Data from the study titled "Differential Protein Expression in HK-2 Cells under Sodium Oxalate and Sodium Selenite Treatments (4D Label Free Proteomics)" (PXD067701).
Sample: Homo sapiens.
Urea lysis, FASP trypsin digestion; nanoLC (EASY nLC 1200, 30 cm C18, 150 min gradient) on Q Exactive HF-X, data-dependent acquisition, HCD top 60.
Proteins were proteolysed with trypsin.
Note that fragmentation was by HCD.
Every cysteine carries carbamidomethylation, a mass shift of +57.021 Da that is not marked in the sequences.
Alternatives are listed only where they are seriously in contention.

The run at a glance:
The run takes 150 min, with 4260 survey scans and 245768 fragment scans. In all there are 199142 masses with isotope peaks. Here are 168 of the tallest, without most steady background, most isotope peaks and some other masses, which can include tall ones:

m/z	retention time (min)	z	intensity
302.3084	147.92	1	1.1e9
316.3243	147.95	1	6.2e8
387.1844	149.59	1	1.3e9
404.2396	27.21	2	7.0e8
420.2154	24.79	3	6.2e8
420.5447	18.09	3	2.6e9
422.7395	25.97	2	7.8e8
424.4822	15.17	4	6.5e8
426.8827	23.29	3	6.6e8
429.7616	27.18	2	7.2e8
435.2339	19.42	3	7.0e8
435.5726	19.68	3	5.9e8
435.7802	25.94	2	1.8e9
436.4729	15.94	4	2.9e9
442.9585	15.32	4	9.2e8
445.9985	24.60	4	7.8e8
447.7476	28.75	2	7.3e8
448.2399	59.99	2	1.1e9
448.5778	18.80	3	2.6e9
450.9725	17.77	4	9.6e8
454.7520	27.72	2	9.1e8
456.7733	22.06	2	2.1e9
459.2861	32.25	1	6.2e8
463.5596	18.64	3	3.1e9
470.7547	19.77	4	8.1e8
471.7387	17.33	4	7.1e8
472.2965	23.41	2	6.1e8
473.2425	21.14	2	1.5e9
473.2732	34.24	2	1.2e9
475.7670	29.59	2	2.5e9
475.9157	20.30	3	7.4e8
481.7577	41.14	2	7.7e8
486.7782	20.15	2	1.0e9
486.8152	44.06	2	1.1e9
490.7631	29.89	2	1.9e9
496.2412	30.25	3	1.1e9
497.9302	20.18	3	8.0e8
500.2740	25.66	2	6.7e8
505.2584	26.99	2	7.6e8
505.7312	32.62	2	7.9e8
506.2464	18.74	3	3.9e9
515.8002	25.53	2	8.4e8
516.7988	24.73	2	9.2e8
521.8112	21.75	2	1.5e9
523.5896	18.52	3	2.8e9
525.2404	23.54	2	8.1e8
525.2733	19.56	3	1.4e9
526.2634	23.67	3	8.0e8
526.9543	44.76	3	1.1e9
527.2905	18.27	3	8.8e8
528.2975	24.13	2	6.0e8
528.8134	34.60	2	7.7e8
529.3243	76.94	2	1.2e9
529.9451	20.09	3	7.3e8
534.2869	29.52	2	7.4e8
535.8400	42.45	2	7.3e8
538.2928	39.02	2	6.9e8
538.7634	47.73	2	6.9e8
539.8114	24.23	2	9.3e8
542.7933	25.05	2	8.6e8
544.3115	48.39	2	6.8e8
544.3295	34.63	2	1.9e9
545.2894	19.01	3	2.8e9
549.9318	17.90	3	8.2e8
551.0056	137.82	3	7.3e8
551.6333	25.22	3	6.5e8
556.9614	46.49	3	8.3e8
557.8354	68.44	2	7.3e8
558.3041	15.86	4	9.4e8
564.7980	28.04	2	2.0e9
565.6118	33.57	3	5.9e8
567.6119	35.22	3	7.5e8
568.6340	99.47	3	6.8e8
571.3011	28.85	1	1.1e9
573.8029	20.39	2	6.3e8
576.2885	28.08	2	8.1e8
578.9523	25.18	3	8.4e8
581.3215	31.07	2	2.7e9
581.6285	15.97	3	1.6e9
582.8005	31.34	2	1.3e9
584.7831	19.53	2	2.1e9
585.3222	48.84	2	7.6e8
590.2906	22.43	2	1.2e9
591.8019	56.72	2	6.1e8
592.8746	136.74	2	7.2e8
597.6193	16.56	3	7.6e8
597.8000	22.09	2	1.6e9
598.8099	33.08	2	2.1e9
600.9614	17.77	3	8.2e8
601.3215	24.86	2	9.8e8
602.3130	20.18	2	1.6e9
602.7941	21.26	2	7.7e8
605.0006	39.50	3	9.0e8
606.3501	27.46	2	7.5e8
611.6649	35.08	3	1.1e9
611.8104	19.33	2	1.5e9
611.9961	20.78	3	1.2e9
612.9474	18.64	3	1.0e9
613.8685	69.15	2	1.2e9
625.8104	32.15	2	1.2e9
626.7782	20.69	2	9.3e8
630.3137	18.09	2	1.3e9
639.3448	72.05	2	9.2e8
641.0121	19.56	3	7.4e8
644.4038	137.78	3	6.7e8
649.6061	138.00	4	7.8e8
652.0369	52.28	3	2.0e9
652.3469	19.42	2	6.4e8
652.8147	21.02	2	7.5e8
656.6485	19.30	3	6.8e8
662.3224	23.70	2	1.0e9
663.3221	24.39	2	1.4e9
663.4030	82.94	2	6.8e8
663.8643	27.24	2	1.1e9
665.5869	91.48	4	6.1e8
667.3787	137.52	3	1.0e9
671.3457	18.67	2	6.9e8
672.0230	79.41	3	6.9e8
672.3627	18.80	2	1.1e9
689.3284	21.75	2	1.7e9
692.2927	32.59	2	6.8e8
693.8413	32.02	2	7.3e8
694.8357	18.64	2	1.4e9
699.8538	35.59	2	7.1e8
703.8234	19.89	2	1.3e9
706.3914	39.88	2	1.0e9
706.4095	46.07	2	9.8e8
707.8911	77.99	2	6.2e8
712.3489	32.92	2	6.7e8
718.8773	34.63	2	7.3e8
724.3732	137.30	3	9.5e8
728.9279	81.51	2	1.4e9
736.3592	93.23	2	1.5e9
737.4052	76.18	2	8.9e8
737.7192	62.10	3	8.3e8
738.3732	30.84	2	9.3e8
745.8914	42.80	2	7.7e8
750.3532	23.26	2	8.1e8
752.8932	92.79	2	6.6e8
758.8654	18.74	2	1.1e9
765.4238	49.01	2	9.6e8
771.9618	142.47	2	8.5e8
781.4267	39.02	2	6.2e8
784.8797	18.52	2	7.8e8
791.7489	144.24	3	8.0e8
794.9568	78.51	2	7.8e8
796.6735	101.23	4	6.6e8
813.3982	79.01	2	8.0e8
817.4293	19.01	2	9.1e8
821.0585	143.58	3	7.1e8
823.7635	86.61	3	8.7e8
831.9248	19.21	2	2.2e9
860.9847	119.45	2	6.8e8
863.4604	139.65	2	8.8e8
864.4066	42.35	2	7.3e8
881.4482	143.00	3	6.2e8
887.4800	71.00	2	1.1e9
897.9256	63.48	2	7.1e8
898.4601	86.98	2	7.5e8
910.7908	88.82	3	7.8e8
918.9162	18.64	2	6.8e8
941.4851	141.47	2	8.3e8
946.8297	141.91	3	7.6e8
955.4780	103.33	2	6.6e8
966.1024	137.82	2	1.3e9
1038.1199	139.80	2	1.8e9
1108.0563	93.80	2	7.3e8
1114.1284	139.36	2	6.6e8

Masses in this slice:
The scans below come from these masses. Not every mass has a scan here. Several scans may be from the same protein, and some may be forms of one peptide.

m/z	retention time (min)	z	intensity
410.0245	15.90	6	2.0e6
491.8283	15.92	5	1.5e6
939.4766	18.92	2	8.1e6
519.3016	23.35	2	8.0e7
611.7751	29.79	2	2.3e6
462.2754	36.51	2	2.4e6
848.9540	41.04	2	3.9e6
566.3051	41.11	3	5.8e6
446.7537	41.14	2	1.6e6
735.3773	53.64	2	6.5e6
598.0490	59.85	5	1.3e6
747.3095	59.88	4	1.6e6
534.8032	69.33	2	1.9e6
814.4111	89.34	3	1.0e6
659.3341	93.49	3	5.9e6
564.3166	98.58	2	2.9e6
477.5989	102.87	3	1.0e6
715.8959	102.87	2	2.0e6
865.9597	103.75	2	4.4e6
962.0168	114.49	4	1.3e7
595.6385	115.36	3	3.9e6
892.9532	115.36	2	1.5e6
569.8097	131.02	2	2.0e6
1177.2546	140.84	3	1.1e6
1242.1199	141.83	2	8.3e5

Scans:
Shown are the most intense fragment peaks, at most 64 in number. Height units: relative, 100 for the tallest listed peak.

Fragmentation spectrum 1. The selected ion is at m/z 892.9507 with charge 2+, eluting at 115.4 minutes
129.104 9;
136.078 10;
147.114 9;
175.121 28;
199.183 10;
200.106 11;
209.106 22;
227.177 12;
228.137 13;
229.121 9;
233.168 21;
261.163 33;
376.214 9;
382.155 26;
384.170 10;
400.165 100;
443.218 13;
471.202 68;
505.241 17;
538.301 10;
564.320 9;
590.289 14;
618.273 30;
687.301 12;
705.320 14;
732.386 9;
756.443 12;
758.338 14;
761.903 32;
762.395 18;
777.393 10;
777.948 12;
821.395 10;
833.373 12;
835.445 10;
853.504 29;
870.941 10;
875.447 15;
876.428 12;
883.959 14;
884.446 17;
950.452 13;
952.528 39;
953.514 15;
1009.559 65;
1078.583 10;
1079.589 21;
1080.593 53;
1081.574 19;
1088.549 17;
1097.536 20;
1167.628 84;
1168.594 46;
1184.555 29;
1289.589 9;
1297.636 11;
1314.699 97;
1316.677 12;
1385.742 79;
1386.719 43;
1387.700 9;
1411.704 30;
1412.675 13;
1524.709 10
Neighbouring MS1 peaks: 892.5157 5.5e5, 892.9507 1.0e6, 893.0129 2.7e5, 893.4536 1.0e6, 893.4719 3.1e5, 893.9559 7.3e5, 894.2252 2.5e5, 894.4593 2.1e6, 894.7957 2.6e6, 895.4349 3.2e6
Assigned peaks:
mz,ion
175.121,y1
538.301,y4
952.528,y8
1009.559,y9
1080.593,y10
1167.628,y11
1314.699,y12
1385.742,y13
761.903,y14 2+
835.445,y15 2+
400.165,b3
471.202,b4
618.273,b5
833.373,b8
382.155,b3-H2O
687.301,b6-H2O
758.338,b7-H2O
884.446,parent-NH3 2+
209.106,int. HA
233.168,int. LF-CO
261.163,int. LF
136.078,imm(Y)
Proposed peptide: DFHAFSAGPGLFSYIR
Assignment confidence: 99%

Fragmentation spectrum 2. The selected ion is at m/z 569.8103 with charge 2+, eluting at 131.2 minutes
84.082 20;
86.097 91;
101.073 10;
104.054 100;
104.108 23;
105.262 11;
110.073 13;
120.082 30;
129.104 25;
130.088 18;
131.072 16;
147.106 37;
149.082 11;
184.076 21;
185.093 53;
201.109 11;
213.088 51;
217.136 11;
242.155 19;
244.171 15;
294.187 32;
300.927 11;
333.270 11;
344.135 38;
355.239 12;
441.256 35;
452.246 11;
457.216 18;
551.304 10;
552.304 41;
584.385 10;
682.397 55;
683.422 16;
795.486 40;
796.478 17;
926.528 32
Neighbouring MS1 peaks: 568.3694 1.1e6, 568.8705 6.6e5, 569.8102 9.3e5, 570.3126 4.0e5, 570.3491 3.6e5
Assigned peaks:
mz,ion
294.187,y2
441.256,y3
682.397,y5
795.486,y6
926.528,y7
213.088,b2
344.135,b3
457.216,b4
129.104,y1-H2O
130.088,y1-NH3
551.304,y4-H2O
185.093,a2
242.155,int. LQ
355.239,int. LLQ
84.082,imm(K-NH3)
86.097,imm(L/I)
101.073,imm(Q)
104.054,imm(M)
120.082,imm(F)
Proposed peptide: DPMLLQFFK
Assignment confidence: 99%

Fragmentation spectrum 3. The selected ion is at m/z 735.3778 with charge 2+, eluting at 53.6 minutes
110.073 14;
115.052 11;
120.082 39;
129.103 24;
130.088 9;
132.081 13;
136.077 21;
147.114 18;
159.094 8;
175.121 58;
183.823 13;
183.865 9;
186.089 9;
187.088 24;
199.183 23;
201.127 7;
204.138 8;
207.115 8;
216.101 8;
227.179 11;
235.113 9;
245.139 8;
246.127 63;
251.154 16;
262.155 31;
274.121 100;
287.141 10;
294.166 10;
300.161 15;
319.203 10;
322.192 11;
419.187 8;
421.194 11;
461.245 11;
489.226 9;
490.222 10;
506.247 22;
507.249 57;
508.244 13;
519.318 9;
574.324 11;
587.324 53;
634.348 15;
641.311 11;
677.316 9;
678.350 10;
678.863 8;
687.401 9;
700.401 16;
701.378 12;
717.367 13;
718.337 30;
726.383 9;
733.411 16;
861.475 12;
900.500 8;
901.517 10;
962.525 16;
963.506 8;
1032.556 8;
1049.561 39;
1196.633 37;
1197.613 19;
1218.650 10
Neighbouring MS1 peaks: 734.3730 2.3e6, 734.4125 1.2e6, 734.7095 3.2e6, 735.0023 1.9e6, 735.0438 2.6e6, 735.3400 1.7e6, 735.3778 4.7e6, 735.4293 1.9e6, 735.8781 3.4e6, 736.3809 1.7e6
Assigned peaks:
mz,ion
147.114,y1
319.203,y3
519.318,y5
634.348,y6
733.411,y7
861.475,y8
962.525,y9
1049.561,y10
1196.633,y11
274.121,b2
421.194,b3
129.103,y1-H2O
130.088,y1-NH3
490.222,b4-H2O
246.127,a2
726.383,parent-H2O 2+
120.082,imm(F)
159.094,imm(W)
Proposed peptide: SWFSTQVDTVATK
Assignment confidence: 99%

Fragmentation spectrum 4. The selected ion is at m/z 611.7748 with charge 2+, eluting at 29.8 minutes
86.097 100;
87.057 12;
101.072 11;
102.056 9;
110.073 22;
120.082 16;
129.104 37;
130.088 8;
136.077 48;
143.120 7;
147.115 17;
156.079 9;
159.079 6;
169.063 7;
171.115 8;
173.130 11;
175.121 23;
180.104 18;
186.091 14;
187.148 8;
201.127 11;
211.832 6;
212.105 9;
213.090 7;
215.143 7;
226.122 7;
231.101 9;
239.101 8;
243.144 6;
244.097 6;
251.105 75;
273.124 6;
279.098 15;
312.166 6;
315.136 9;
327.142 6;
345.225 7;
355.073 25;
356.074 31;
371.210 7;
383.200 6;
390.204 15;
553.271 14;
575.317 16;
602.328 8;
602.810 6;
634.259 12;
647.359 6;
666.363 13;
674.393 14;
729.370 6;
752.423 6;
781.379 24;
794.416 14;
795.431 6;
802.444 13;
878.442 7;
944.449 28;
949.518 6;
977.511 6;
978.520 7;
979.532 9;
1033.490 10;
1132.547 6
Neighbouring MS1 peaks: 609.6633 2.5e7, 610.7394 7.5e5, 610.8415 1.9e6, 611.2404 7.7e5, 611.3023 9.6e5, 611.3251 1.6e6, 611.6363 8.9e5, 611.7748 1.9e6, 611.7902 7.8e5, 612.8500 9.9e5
Assigned peaks:
mz,ion
147.115,y1
390.204,y4
553.271,y5
666.363,y6
781.379,y7
944.449,y8
279.098,b2
129.104,y1-H2O
130.088,y1-NH3
251.105,a2
244.097,int. GGE
86.097,imm(L/I)
102.056,imm(E)
136.077,imm(Y)
Proposed peptide: DYYDLYGGEK
Assignment confidence: 99%

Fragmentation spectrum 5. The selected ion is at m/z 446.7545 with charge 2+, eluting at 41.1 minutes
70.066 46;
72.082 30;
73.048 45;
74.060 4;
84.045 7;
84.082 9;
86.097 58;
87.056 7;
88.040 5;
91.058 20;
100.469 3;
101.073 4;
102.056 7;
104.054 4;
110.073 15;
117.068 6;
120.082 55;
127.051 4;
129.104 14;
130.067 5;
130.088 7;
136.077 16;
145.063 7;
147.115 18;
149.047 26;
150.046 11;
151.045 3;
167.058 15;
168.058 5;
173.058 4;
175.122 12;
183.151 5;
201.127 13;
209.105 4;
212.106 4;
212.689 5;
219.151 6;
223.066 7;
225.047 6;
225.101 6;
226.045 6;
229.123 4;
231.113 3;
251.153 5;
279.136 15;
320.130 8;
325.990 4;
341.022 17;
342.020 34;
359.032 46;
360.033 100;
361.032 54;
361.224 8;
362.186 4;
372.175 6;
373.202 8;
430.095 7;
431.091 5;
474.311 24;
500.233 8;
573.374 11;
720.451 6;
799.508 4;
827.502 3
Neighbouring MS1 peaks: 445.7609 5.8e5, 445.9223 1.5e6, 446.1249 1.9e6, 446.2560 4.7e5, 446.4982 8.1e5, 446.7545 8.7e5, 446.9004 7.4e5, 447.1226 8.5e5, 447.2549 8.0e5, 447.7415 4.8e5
Assigned peaks:
mz,ion
175.122,y1
361.224,y3
474.311,y4
720.451,y6
173.058,b2
320.130,b3
145.063,a2
72.082,imm(V)
86.097,imm(L/I)
88.040,imm(D)
120.082,imm(F)
Proposed peptide: GDFVLSVR
Assignment confidence: 55%
Runners-up: anything else, 45%

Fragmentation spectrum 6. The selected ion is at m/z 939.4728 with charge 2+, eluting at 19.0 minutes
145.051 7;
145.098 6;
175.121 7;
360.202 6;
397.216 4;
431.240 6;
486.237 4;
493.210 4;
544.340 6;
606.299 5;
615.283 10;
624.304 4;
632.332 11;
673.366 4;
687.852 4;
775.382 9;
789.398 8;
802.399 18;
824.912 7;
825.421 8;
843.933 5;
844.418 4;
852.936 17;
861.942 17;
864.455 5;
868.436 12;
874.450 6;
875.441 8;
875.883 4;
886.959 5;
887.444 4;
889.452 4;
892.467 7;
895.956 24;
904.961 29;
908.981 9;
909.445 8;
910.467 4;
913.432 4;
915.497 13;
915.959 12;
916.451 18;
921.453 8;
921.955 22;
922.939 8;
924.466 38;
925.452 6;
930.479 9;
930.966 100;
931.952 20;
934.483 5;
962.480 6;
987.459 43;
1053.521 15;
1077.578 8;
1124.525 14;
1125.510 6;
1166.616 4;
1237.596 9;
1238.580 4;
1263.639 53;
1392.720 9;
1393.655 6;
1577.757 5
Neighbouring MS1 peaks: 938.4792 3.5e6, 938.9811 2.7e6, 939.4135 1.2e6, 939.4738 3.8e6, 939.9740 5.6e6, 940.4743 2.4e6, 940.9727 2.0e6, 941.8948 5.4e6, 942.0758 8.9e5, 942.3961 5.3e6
Assigned peaks:
mz,ion
175.121,y1
360.202,y4
431.240,y5
673.366,y7
802.399,y8
916.451,y9
1053.521,y10
1166.616,y11
1263.639,y12
632.332,y12 2+
1392.720,y13
1577.757,y15
789.398,y15 2+
824.912,y16 2+
868.436,y17 2+
486.237,b6
615.283,b7
825.421,b9
962.480,b10
687.852,y13-H2O 2+
934.483,a10
930.479,parent-H2O 2+
930.966,parent-NH3 2+
Proposed peptide: AASAGQEPLHNEELAGAGR
Assignment confidence: 99%

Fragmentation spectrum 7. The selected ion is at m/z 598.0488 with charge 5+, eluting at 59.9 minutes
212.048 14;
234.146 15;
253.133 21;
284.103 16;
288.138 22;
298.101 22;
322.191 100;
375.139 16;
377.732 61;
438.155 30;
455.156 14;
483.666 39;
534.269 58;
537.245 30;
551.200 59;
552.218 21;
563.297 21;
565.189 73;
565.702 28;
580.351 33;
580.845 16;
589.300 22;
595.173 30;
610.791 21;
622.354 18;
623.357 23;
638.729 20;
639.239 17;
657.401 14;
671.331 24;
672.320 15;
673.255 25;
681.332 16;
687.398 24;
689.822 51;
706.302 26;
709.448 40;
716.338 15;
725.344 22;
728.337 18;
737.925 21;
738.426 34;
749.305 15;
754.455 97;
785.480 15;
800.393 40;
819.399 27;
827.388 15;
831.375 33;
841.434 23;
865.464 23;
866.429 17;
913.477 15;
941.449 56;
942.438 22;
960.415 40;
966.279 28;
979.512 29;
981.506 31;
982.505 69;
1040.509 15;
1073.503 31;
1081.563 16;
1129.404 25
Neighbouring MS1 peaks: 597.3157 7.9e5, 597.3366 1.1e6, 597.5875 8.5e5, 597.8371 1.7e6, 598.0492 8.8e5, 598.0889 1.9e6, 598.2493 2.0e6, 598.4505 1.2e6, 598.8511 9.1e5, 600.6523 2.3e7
Assigned peaks:
mz,ion
322.191,y2
534.269,y4
671.331,y5
831.375,y6
960.415,y7
1073.503,y8
537.245,y8 2+
610.791,y9 2+
689.822,y11 2+
725.344,y12 2+
298.101,b4 2+
375.139,b6 2+
455.156,b7 2+
483.666,b8 2+
1129.404,b9
565.189,b9 2+
638.729,b10 2+
716.338,y12-H2O 2+
Proposed peptide: HHCCPGCGYFCTAGTFLECHPDFR
Assignment confidence: 99%

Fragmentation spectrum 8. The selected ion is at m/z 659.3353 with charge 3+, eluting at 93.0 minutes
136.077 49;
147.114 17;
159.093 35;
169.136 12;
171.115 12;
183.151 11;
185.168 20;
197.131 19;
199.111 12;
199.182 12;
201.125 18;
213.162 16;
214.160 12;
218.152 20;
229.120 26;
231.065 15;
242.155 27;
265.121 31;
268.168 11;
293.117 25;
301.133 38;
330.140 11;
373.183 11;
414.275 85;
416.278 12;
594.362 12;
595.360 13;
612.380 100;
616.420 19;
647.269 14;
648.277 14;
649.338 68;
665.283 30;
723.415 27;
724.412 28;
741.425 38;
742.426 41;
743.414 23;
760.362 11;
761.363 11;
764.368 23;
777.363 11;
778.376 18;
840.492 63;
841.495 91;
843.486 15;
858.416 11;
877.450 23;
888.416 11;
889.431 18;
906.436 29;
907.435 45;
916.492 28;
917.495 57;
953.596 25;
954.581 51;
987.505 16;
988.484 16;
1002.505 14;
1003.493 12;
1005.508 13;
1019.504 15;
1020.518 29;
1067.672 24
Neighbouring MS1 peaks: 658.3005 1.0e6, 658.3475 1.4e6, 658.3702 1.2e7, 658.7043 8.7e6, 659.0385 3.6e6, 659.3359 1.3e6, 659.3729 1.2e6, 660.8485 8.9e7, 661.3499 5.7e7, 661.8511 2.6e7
Assigned peaks:
mz,ion
147.114,y1
649.338,y6
764.368,y7
877.450,y8
1005.508,y9
231.065,b2
987.505,y9-H2O
988.484,y9-NH3
Proposed peptide: DDVAQTDLLQIDPNFGSK
Assignment confidence: 90%

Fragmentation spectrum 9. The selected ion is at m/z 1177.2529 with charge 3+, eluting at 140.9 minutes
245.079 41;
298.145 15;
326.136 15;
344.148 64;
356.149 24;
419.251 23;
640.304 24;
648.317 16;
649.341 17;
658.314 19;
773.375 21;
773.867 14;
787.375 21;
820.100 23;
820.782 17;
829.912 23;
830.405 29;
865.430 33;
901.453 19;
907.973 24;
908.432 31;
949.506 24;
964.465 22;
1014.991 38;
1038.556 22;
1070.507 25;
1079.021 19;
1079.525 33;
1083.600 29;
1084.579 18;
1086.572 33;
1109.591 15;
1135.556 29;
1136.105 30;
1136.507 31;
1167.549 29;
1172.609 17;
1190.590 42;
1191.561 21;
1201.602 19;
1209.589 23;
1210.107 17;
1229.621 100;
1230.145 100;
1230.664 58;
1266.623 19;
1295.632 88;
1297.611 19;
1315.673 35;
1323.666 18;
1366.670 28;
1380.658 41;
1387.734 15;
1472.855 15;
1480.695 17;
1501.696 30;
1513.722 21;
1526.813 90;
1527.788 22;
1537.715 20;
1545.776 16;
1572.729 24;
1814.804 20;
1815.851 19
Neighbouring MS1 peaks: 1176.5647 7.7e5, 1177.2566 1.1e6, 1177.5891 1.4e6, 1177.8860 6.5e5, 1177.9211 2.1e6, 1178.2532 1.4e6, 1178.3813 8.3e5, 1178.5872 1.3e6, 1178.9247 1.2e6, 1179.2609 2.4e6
Assigned peaks:
mz,ion
419.251,y3
649.341,y5
949.506,y8
1086.572,y9
1201.602,y10
1501.696,y12
1572.729,y13
964.465,y16 2+
1014.991,y17 2+
1079.021,y18 2+
1135.556,y19 2+
245.079,b2
344.148,b3
658.314,b6
1297.611,y11-H2O
1070.507,y18-NH3 2+
326.136,b3-H2O
640.304,b6-H2O
1079.525,y18 2+ 13C
Proposed peptide: EDVLNSLNNNFLQTLNQAWNDHQTAMVMIR
Assignment confidence: 90%

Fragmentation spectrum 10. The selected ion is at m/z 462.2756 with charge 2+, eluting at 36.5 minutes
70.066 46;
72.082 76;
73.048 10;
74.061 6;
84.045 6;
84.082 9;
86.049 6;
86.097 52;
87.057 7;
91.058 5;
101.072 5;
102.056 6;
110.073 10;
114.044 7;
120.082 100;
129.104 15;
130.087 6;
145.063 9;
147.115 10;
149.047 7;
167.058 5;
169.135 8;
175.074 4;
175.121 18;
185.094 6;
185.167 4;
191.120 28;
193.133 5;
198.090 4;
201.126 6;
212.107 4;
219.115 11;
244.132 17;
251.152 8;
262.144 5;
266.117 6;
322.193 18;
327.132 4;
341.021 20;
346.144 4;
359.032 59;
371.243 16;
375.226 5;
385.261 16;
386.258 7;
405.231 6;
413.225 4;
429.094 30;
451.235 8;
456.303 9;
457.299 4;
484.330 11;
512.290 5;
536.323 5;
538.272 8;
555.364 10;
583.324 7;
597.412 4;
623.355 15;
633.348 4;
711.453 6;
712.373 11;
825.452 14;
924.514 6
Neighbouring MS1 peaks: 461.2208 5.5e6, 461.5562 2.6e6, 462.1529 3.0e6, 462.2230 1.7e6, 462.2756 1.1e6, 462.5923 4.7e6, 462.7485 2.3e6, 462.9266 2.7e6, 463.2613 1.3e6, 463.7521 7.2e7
Assigned peaks:
mz,ion
175.121,y1
371.243,y3
484.330,y4
597.412,y5
711.453,y6
327.132,b3
185.094,a2
70.066,imm(P)
72.082,imm(V)
86.097,imm(L/I)
87.057,imm(N)
Proposed peptide: DPNIIPVR
Assignment confidence: 75%
Runners-up: anything else, 25%

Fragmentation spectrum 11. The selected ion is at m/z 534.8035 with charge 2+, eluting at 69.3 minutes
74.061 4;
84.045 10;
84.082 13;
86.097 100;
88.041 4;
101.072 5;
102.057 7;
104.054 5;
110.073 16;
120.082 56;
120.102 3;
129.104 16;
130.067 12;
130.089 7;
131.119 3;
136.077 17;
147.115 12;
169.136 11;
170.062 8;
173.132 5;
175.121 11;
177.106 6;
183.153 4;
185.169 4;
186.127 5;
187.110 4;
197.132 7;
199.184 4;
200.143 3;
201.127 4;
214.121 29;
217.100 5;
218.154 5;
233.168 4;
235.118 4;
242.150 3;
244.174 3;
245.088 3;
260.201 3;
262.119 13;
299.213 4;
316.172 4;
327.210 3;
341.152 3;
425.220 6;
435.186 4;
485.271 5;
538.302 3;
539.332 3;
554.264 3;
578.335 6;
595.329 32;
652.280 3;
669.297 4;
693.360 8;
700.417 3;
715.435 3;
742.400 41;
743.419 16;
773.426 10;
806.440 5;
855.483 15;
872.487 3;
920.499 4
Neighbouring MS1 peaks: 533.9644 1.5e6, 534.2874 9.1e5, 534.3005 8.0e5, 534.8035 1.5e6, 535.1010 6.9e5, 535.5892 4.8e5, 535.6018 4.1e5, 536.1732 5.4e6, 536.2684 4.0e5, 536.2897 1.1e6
Assigned peaks:
mz,ion
175.121,y1
425.220,y3
538.302,y4
595.329,y5
742.400,y6
855.483,y7
214.121,b3
327.210,b4
186.127,a3
299.213,a4
86.097,imm(L/I)
120.082,imm(F)
136.077,imm(Y)
Proposed peptide: GGVLFGLYSR
Assignment confidence: 99%

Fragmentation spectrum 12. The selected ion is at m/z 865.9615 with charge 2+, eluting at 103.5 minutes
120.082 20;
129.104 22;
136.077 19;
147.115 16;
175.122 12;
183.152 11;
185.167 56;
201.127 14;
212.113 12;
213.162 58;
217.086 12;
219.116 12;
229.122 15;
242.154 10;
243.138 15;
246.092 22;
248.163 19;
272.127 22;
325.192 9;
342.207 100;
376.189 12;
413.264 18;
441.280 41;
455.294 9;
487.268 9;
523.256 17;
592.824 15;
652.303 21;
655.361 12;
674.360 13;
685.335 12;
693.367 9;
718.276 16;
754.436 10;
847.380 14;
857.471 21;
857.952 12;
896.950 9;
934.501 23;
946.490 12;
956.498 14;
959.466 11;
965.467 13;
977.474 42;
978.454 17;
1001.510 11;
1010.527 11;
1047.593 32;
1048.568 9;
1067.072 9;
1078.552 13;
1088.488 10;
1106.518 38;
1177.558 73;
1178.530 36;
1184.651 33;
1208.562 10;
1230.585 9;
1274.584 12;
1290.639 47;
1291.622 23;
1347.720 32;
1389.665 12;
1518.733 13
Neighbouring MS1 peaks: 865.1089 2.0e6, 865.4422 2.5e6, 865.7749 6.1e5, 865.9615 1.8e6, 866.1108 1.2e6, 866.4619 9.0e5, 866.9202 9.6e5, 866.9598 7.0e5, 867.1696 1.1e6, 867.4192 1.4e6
Assigned peaks: no ion series assigned
Proposed peptide: unidentified

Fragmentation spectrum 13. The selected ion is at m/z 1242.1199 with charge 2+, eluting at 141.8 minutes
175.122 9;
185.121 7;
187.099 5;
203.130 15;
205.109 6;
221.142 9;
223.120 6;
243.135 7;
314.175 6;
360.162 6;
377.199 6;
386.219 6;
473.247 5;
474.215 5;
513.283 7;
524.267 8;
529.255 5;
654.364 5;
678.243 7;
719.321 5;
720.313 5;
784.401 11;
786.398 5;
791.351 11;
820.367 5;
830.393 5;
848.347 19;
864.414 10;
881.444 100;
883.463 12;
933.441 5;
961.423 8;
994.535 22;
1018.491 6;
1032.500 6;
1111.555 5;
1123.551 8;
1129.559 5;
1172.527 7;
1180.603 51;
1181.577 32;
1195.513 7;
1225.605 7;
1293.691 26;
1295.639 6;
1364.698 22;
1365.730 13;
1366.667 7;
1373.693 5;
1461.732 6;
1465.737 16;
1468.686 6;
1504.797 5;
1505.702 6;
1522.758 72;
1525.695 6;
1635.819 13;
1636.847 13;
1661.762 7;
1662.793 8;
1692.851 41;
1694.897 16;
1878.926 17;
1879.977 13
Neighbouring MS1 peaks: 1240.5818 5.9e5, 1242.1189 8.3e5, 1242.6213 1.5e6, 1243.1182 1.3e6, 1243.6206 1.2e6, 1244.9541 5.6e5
Assigned peaks:
mz,ion
175.122,y1
377.199,y3
524.267,y4
881.444,y7
994.535,y8
1123.551,y9
1180.603,y10
1293.691,y11
1364.698,y12
1465.737,y13
1522.758,y14
1692.851,y16
1878.926,y17
243.135,b2
314.175,b3
848.347,b7
961.423,b8
864.414,y7-NH3
1172.527,b11-H2O
933.441,a8
Proposed peptide: IEACMWGIGTAIGELPPYFMAR
Assignment confidence: 99%

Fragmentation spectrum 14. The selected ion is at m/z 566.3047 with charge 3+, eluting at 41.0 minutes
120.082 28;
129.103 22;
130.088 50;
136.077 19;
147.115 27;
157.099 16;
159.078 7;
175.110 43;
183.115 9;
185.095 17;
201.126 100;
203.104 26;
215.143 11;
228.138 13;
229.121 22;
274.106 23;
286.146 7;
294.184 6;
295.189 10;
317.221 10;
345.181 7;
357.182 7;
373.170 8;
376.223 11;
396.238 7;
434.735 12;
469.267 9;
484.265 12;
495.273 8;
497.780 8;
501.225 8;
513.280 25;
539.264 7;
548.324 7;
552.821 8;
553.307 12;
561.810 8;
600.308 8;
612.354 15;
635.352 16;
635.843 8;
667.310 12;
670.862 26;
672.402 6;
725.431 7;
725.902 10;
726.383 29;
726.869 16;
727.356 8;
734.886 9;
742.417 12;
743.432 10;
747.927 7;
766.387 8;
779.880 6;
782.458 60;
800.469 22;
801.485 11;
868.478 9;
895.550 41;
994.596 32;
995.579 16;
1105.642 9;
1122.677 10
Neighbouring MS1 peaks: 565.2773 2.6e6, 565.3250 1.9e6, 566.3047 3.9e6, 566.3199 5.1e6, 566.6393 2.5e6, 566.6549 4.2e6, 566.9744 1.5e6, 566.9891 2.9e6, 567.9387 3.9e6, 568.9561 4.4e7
Assigned peaks:
mz,ion
147.115,y1
317.221,y3
672.402,y7
800.469,y9
469.267,y10 2+
497.780,y11 2+
561.810,y12 2+
635.352,y13 2+
670.862,y14 2+
734.886,y15 2+
229.121,b2
357.182,b3
129.103,y1-H2O
130.088,y1-NH3
726.383,y15-NH3 2+
201.126,a2
120.082,imm(F)
Proposed peptide: DLQAFQGHGAGNLAGLK
Assignment confidence: 99%

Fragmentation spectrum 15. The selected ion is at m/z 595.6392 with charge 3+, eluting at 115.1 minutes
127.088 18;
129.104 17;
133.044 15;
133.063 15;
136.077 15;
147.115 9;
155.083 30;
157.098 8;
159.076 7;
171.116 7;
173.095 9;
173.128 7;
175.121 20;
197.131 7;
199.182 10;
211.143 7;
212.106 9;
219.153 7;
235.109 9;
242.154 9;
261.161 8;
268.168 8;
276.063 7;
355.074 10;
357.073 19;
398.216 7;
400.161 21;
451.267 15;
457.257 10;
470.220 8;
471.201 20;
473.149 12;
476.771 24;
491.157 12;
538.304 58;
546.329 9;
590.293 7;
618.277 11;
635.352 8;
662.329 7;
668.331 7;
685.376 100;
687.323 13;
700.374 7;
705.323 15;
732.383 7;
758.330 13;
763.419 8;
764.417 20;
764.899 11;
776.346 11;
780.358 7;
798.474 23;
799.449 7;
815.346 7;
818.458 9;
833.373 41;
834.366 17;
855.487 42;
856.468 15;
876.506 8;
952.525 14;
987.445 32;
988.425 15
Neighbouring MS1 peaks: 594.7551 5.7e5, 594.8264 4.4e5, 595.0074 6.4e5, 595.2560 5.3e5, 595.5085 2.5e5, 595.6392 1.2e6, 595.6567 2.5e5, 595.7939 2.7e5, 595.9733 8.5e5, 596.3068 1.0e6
Same neutral mass as scan 1, in a different charge state and at about the same time. The peaks in common include that scan's b3, b4, b5, b8, y1, y4 and y8.
Assigned peaks:
mz,ion
175.121,y1
451.267,y3
538.304,y4
685.376,y5
798.474,y6
855.487,y7
952.525,y8
476.771,y8 2+
400.161,b3
471.201,b4
618.277,b5
776.346,b7
833.373,b8
987.445,b10
758.330,b7-H2O
815.346,b8-H2O
235.109,a2
127.088,int. GP-CO
155.083,int. GP
171.116,int. GL
212.106,int. GPG
261.161,int. LF
268.168,int. PGL
136.077,imm(Y)
Proposed peptide: DFHAFSAGPGLFSYIR
Assignment confidence: 99%

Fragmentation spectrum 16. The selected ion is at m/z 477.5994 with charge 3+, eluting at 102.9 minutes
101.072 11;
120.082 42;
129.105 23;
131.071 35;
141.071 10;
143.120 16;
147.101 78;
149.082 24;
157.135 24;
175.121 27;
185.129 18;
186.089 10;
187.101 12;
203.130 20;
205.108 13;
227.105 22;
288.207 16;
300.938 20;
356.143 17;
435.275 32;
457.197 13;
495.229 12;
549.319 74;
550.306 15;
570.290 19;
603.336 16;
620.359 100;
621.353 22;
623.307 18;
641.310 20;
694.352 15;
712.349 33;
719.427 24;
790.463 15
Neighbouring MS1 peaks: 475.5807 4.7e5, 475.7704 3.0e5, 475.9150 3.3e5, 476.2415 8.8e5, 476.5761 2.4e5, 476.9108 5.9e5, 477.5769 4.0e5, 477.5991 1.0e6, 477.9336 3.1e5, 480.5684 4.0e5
Assigned peaks:
mz,ion
175.121,y1
288.207,y2
435.275,y3
549.319,y4
620.359,y5
719.427,y6
790.463,y7
457.197,b4
570.290,b5
712.349,b7
603.336,y5-NH3
623.307,b6-H2O
694.352,b7-H2O
157.135,int. LA-CO
185.129,int. LA
186.089,int. AN
227.105,int. PE
120.082,imm(F)
Proposed peptide: TPEELAAVANFIR
Assignment confidence: 99%

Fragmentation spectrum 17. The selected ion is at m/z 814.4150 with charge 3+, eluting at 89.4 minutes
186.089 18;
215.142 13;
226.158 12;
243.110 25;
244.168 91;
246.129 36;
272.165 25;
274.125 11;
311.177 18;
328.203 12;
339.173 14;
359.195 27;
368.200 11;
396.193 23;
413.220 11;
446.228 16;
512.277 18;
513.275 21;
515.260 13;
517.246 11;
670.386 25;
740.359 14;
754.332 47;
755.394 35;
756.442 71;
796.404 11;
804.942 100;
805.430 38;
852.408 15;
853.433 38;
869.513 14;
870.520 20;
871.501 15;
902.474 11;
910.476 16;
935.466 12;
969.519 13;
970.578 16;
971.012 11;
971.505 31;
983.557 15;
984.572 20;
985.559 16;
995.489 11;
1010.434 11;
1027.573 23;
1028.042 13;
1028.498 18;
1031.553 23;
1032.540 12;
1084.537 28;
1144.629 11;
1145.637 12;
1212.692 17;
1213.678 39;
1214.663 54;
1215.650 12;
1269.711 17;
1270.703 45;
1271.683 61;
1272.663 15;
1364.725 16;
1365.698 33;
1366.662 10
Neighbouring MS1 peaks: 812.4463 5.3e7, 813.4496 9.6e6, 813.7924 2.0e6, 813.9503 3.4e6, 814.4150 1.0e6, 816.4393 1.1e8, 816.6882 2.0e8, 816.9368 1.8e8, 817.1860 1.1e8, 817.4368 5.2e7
Assigned peaks:
mz,ion
359.195,y3
1084.537,y17 2+
274.125,b2
246.129,a2
Proposed peptide: CIWLNSQFREEEITLYPDK
Assignment confidence: 60%
Runners-up: anything else, 40%

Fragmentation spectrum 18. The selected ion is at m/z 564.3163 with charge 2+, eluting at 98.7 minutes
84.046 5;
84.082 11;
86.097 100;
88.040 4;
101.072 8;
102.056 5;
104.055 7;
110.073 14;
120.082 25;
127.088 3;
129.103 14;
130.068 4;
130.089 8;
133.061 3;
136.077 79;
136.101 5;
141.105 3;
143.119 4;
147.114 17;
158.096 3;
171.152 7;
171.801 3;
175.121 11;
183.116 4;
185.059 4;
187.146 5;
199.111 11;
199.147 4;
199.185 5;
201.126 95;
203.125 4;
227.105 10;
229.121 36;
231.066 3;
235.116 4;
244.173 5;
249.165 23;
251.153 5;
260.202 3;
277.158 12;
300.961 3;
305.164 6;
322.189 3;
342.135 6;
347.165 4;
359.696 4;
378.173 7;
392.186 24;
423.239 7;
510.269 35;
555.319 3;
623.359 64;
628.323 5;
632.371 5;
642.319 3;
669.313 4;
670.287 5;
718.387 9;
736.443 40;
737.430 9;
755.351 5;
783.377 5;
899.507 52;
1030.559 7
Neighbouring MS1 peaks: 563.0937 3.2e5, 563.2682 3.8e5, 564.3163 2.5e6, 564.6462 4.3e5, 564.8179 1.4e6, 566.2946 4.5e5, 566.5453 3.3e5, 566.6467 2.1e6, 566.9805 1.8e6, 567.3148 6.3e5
Assigned peaks:
mz,ion
175.121,y1
322.189,y2
423.239,y3
510.269,y4
623.359,y5
736.443,y6
899.507,y7
229.121,b2
392.186,b3
158.096,y1-NH3
305.164,y2-NH3
88.040,a1
201.126,a2
249.165,int. IY-CO
277.158,int. IY
86.097,imm(L/I)
120.082,imm(F)
136.077,imm(Y)
Proposed peptide: DIYLLSTFR
Assignment confidence: 99%

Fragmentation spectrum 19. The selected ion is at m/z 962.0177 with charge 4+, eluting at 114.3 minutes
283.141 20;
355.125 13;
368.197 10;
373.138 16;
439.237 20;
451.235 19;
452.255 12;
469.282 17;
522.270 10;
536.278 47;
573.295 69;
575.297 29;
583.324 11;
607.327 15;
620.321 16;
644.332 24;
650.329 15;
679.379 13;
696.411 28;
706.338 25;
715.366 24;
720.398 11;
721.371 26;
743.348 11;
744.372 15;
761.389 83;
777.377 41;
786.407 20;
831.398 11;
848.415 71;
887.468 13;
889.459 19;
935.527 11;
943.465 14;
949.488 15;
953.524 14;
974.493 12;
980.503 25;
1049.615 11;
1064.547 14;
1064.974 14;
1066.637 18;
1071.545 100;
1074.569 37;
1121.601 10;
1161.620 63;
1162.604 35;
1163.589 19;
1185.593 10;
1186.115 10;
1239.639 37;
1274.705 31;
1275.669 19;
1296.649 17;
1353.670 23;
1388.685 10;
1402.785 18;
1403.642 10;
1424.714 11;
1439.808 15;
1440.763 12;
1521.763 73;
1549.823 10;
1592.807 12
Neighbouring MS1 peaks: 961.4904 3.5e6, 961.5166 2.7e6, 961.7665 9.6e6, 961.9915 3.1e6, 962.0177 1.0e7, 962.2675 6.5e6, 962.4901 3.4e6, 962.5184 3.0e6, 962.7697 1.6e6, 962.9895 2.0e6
Assigned peaks: no ion series assigned
Proposed peptide: unassigned

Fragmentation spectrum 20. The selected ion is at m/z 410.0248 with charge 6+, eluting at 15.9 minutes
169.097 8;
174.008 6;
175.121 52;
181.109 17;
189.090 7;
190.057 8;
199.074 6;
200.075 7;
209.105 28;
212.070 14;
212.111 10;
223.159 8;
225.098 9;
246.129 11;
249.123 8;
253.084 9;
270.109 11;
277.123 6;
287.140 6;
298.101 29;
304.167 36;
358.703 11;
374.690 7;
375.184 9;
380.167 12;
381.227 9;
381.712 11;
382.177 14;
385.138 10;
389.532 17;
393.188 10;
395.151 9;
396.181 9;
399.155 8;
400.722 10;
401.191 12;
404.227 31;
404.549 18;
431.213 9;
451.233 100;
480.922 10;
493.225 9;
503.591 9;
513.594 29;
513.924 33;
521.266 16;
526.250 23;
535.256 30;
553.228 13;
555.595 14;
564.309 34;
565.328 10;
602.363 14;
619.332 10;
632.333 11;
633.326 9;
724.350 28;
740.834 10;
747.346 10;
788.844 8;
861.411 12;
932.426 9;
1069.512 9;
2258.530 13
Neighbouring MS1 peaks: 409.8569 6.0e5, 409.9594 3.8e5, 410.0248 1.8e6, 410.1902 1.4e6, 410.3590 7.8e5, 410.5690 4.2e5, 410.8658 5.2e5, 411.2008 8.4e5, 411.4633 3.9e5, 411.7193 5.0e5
Assigned peaks:
mz,ion
175.121,y1
304.167,y2
451.233,y3
564.309,y4
724.350,y5
861.411,y6
431.213,y6 2+
932.426,y7
1069.512,y8
535.256,y8 2+
526.250,y12 3+
399.155,b3
200.075,b3 2+
287.140,y2-NH3
393.188,int. HSPA
395.151,int. PCH
Proposed peptide: TCHSPAHSPCHIHAHCLFER picked at isotope +1
Assignment confidence: 99%

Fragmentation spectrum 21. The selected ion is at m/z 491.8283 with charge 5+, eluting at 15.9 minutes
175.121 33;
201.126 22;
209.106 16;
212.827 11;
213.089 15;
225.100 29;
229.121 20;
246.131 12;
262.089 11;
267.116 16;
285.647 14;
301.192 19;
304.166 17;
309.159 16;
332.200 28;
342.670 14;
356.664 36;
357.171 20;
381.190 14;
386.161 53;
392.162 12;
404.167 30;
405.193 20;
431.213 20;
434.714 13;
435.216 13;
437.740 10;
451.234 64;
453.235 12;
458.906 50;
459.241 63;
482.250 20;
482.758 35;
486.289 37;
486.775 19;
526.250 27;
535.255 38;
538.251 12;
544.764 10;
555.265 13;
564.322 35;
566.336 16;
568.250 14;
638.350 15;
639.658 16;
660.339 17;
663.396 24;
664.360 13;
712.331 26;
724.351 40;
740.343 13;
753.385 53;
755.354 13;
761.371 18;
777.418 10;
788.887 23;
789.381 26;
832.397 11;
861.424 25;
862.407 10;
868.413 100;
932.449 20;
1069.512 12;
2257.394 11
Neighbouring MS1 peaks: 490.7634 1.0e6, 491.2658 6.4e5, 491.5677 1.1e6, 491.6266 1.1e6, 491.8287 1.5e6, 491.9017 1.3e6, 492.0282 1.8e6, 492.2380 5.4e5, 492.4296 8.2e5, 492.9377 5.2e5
Assigned peaks:
mz,ion
175.121,y1
304.166,y2
451.234,y3
564.322,y4
724.351,y5
861.424,y6
431.213,y6 2+
932.449,y7
1069.512,y8
535.255,y8 2+
357.171,y8 3+
660.339,y10 2+
740.343,y11 2+
788.887,y12 2+
526.250,y12 3+
832.397,y13 2+
555.265,y13 3+
262.089,b2
Proposed peptide: TCHSPAHSPCHIHAHCLFER picked at isotope +1
Assignment confidence: 99%

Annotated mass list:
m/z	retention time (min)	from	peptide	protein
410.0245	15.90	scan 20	TCHSPAHSPCHIHAHCLFER picked at isotope +1	THBS3
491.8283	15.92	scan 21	TCHSPAHSPCHIHAHCLFER picked at isotope +1	THBS3
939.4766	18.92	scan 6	AASAGQEPLHNEELAGAGR	DDRGK1
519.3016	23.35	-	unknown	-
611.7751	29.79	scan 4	DYYDLYGGEK	PTPN11
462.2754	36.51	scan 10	DPNIIPVR (uncertain)	EHMT2, if the peptide is right
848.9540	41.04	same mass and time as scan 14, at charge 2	DLQAFQGHGAGNLAGLK	SLC3A2
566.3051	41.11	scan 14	DLQAFQGHGAGNLAGLK	SLC3A2
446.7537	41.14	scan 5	GDFVLSVR (uncertain)	PTPN11, if the peptide is right
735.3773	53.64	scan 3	SWFSTQVDTVATK	SLC3A2
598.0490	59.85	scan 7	HHCCPGCGYFCTAGTFLECHPDFR	EHMT2
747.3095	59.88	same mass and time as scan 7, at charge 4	HHCCPGCGYFCTAGTFLECHPDFR	EHMT2
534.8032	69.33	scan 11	GGVLFGLYSR	THBS3
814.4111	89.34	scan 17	CIWLNSQFREEEITLYPDK (uncertain)	USP7, if the peptide is right
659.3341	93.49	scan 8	DDVAQTDLLQIDPNFGSK	SLC3A2
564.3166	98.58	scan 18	DIYLLSTFR	THBS3
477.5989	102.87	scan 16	TPEELAAVANFIR	DDRGK1
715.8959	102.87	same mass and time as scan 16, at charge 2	TPEELAAVANFIR	DDRGK1
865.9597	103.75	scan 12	unknown	-
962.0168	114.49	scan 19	unknown	-
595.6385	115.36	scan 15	DFHAFSAGPGLFSYIR	SLC3A2
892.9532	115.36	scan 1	DFHAFSAGPGLFSYIR	SLC3A2
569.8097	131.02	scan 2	DPMLLQFFK	USP7
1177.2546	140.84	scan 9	EDVLNSLNNNFLQTLNQAWNDHQTAMVMIR	CUL3
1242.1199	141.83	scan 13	IEACMWGIGTAIGELPPYFMAR	VMP1

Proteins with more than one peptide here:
- Scans 1, 3, 8, 14 and 15: 4 peptides of Amino acid transporter heavy chain SLC3A2 (SLC3A2, P08195). These scans cover residues 229-245, 270-287, 317-329 and 540-555 of its 630 residues.
- Scans 6 and 16: 2 peptides of DDRGK domain-containing protein 1 (DDRGK1, Q96HY6). These scans cover residues 28-46 and 272-284 of its 314 residues.
- Scans 11, 18, 20 and 21: 3 peptides of Thrombospondin-3 (THBS3, P49746). These scans cover residues 55-63, 69-78 and 417-436 of its 956 residues.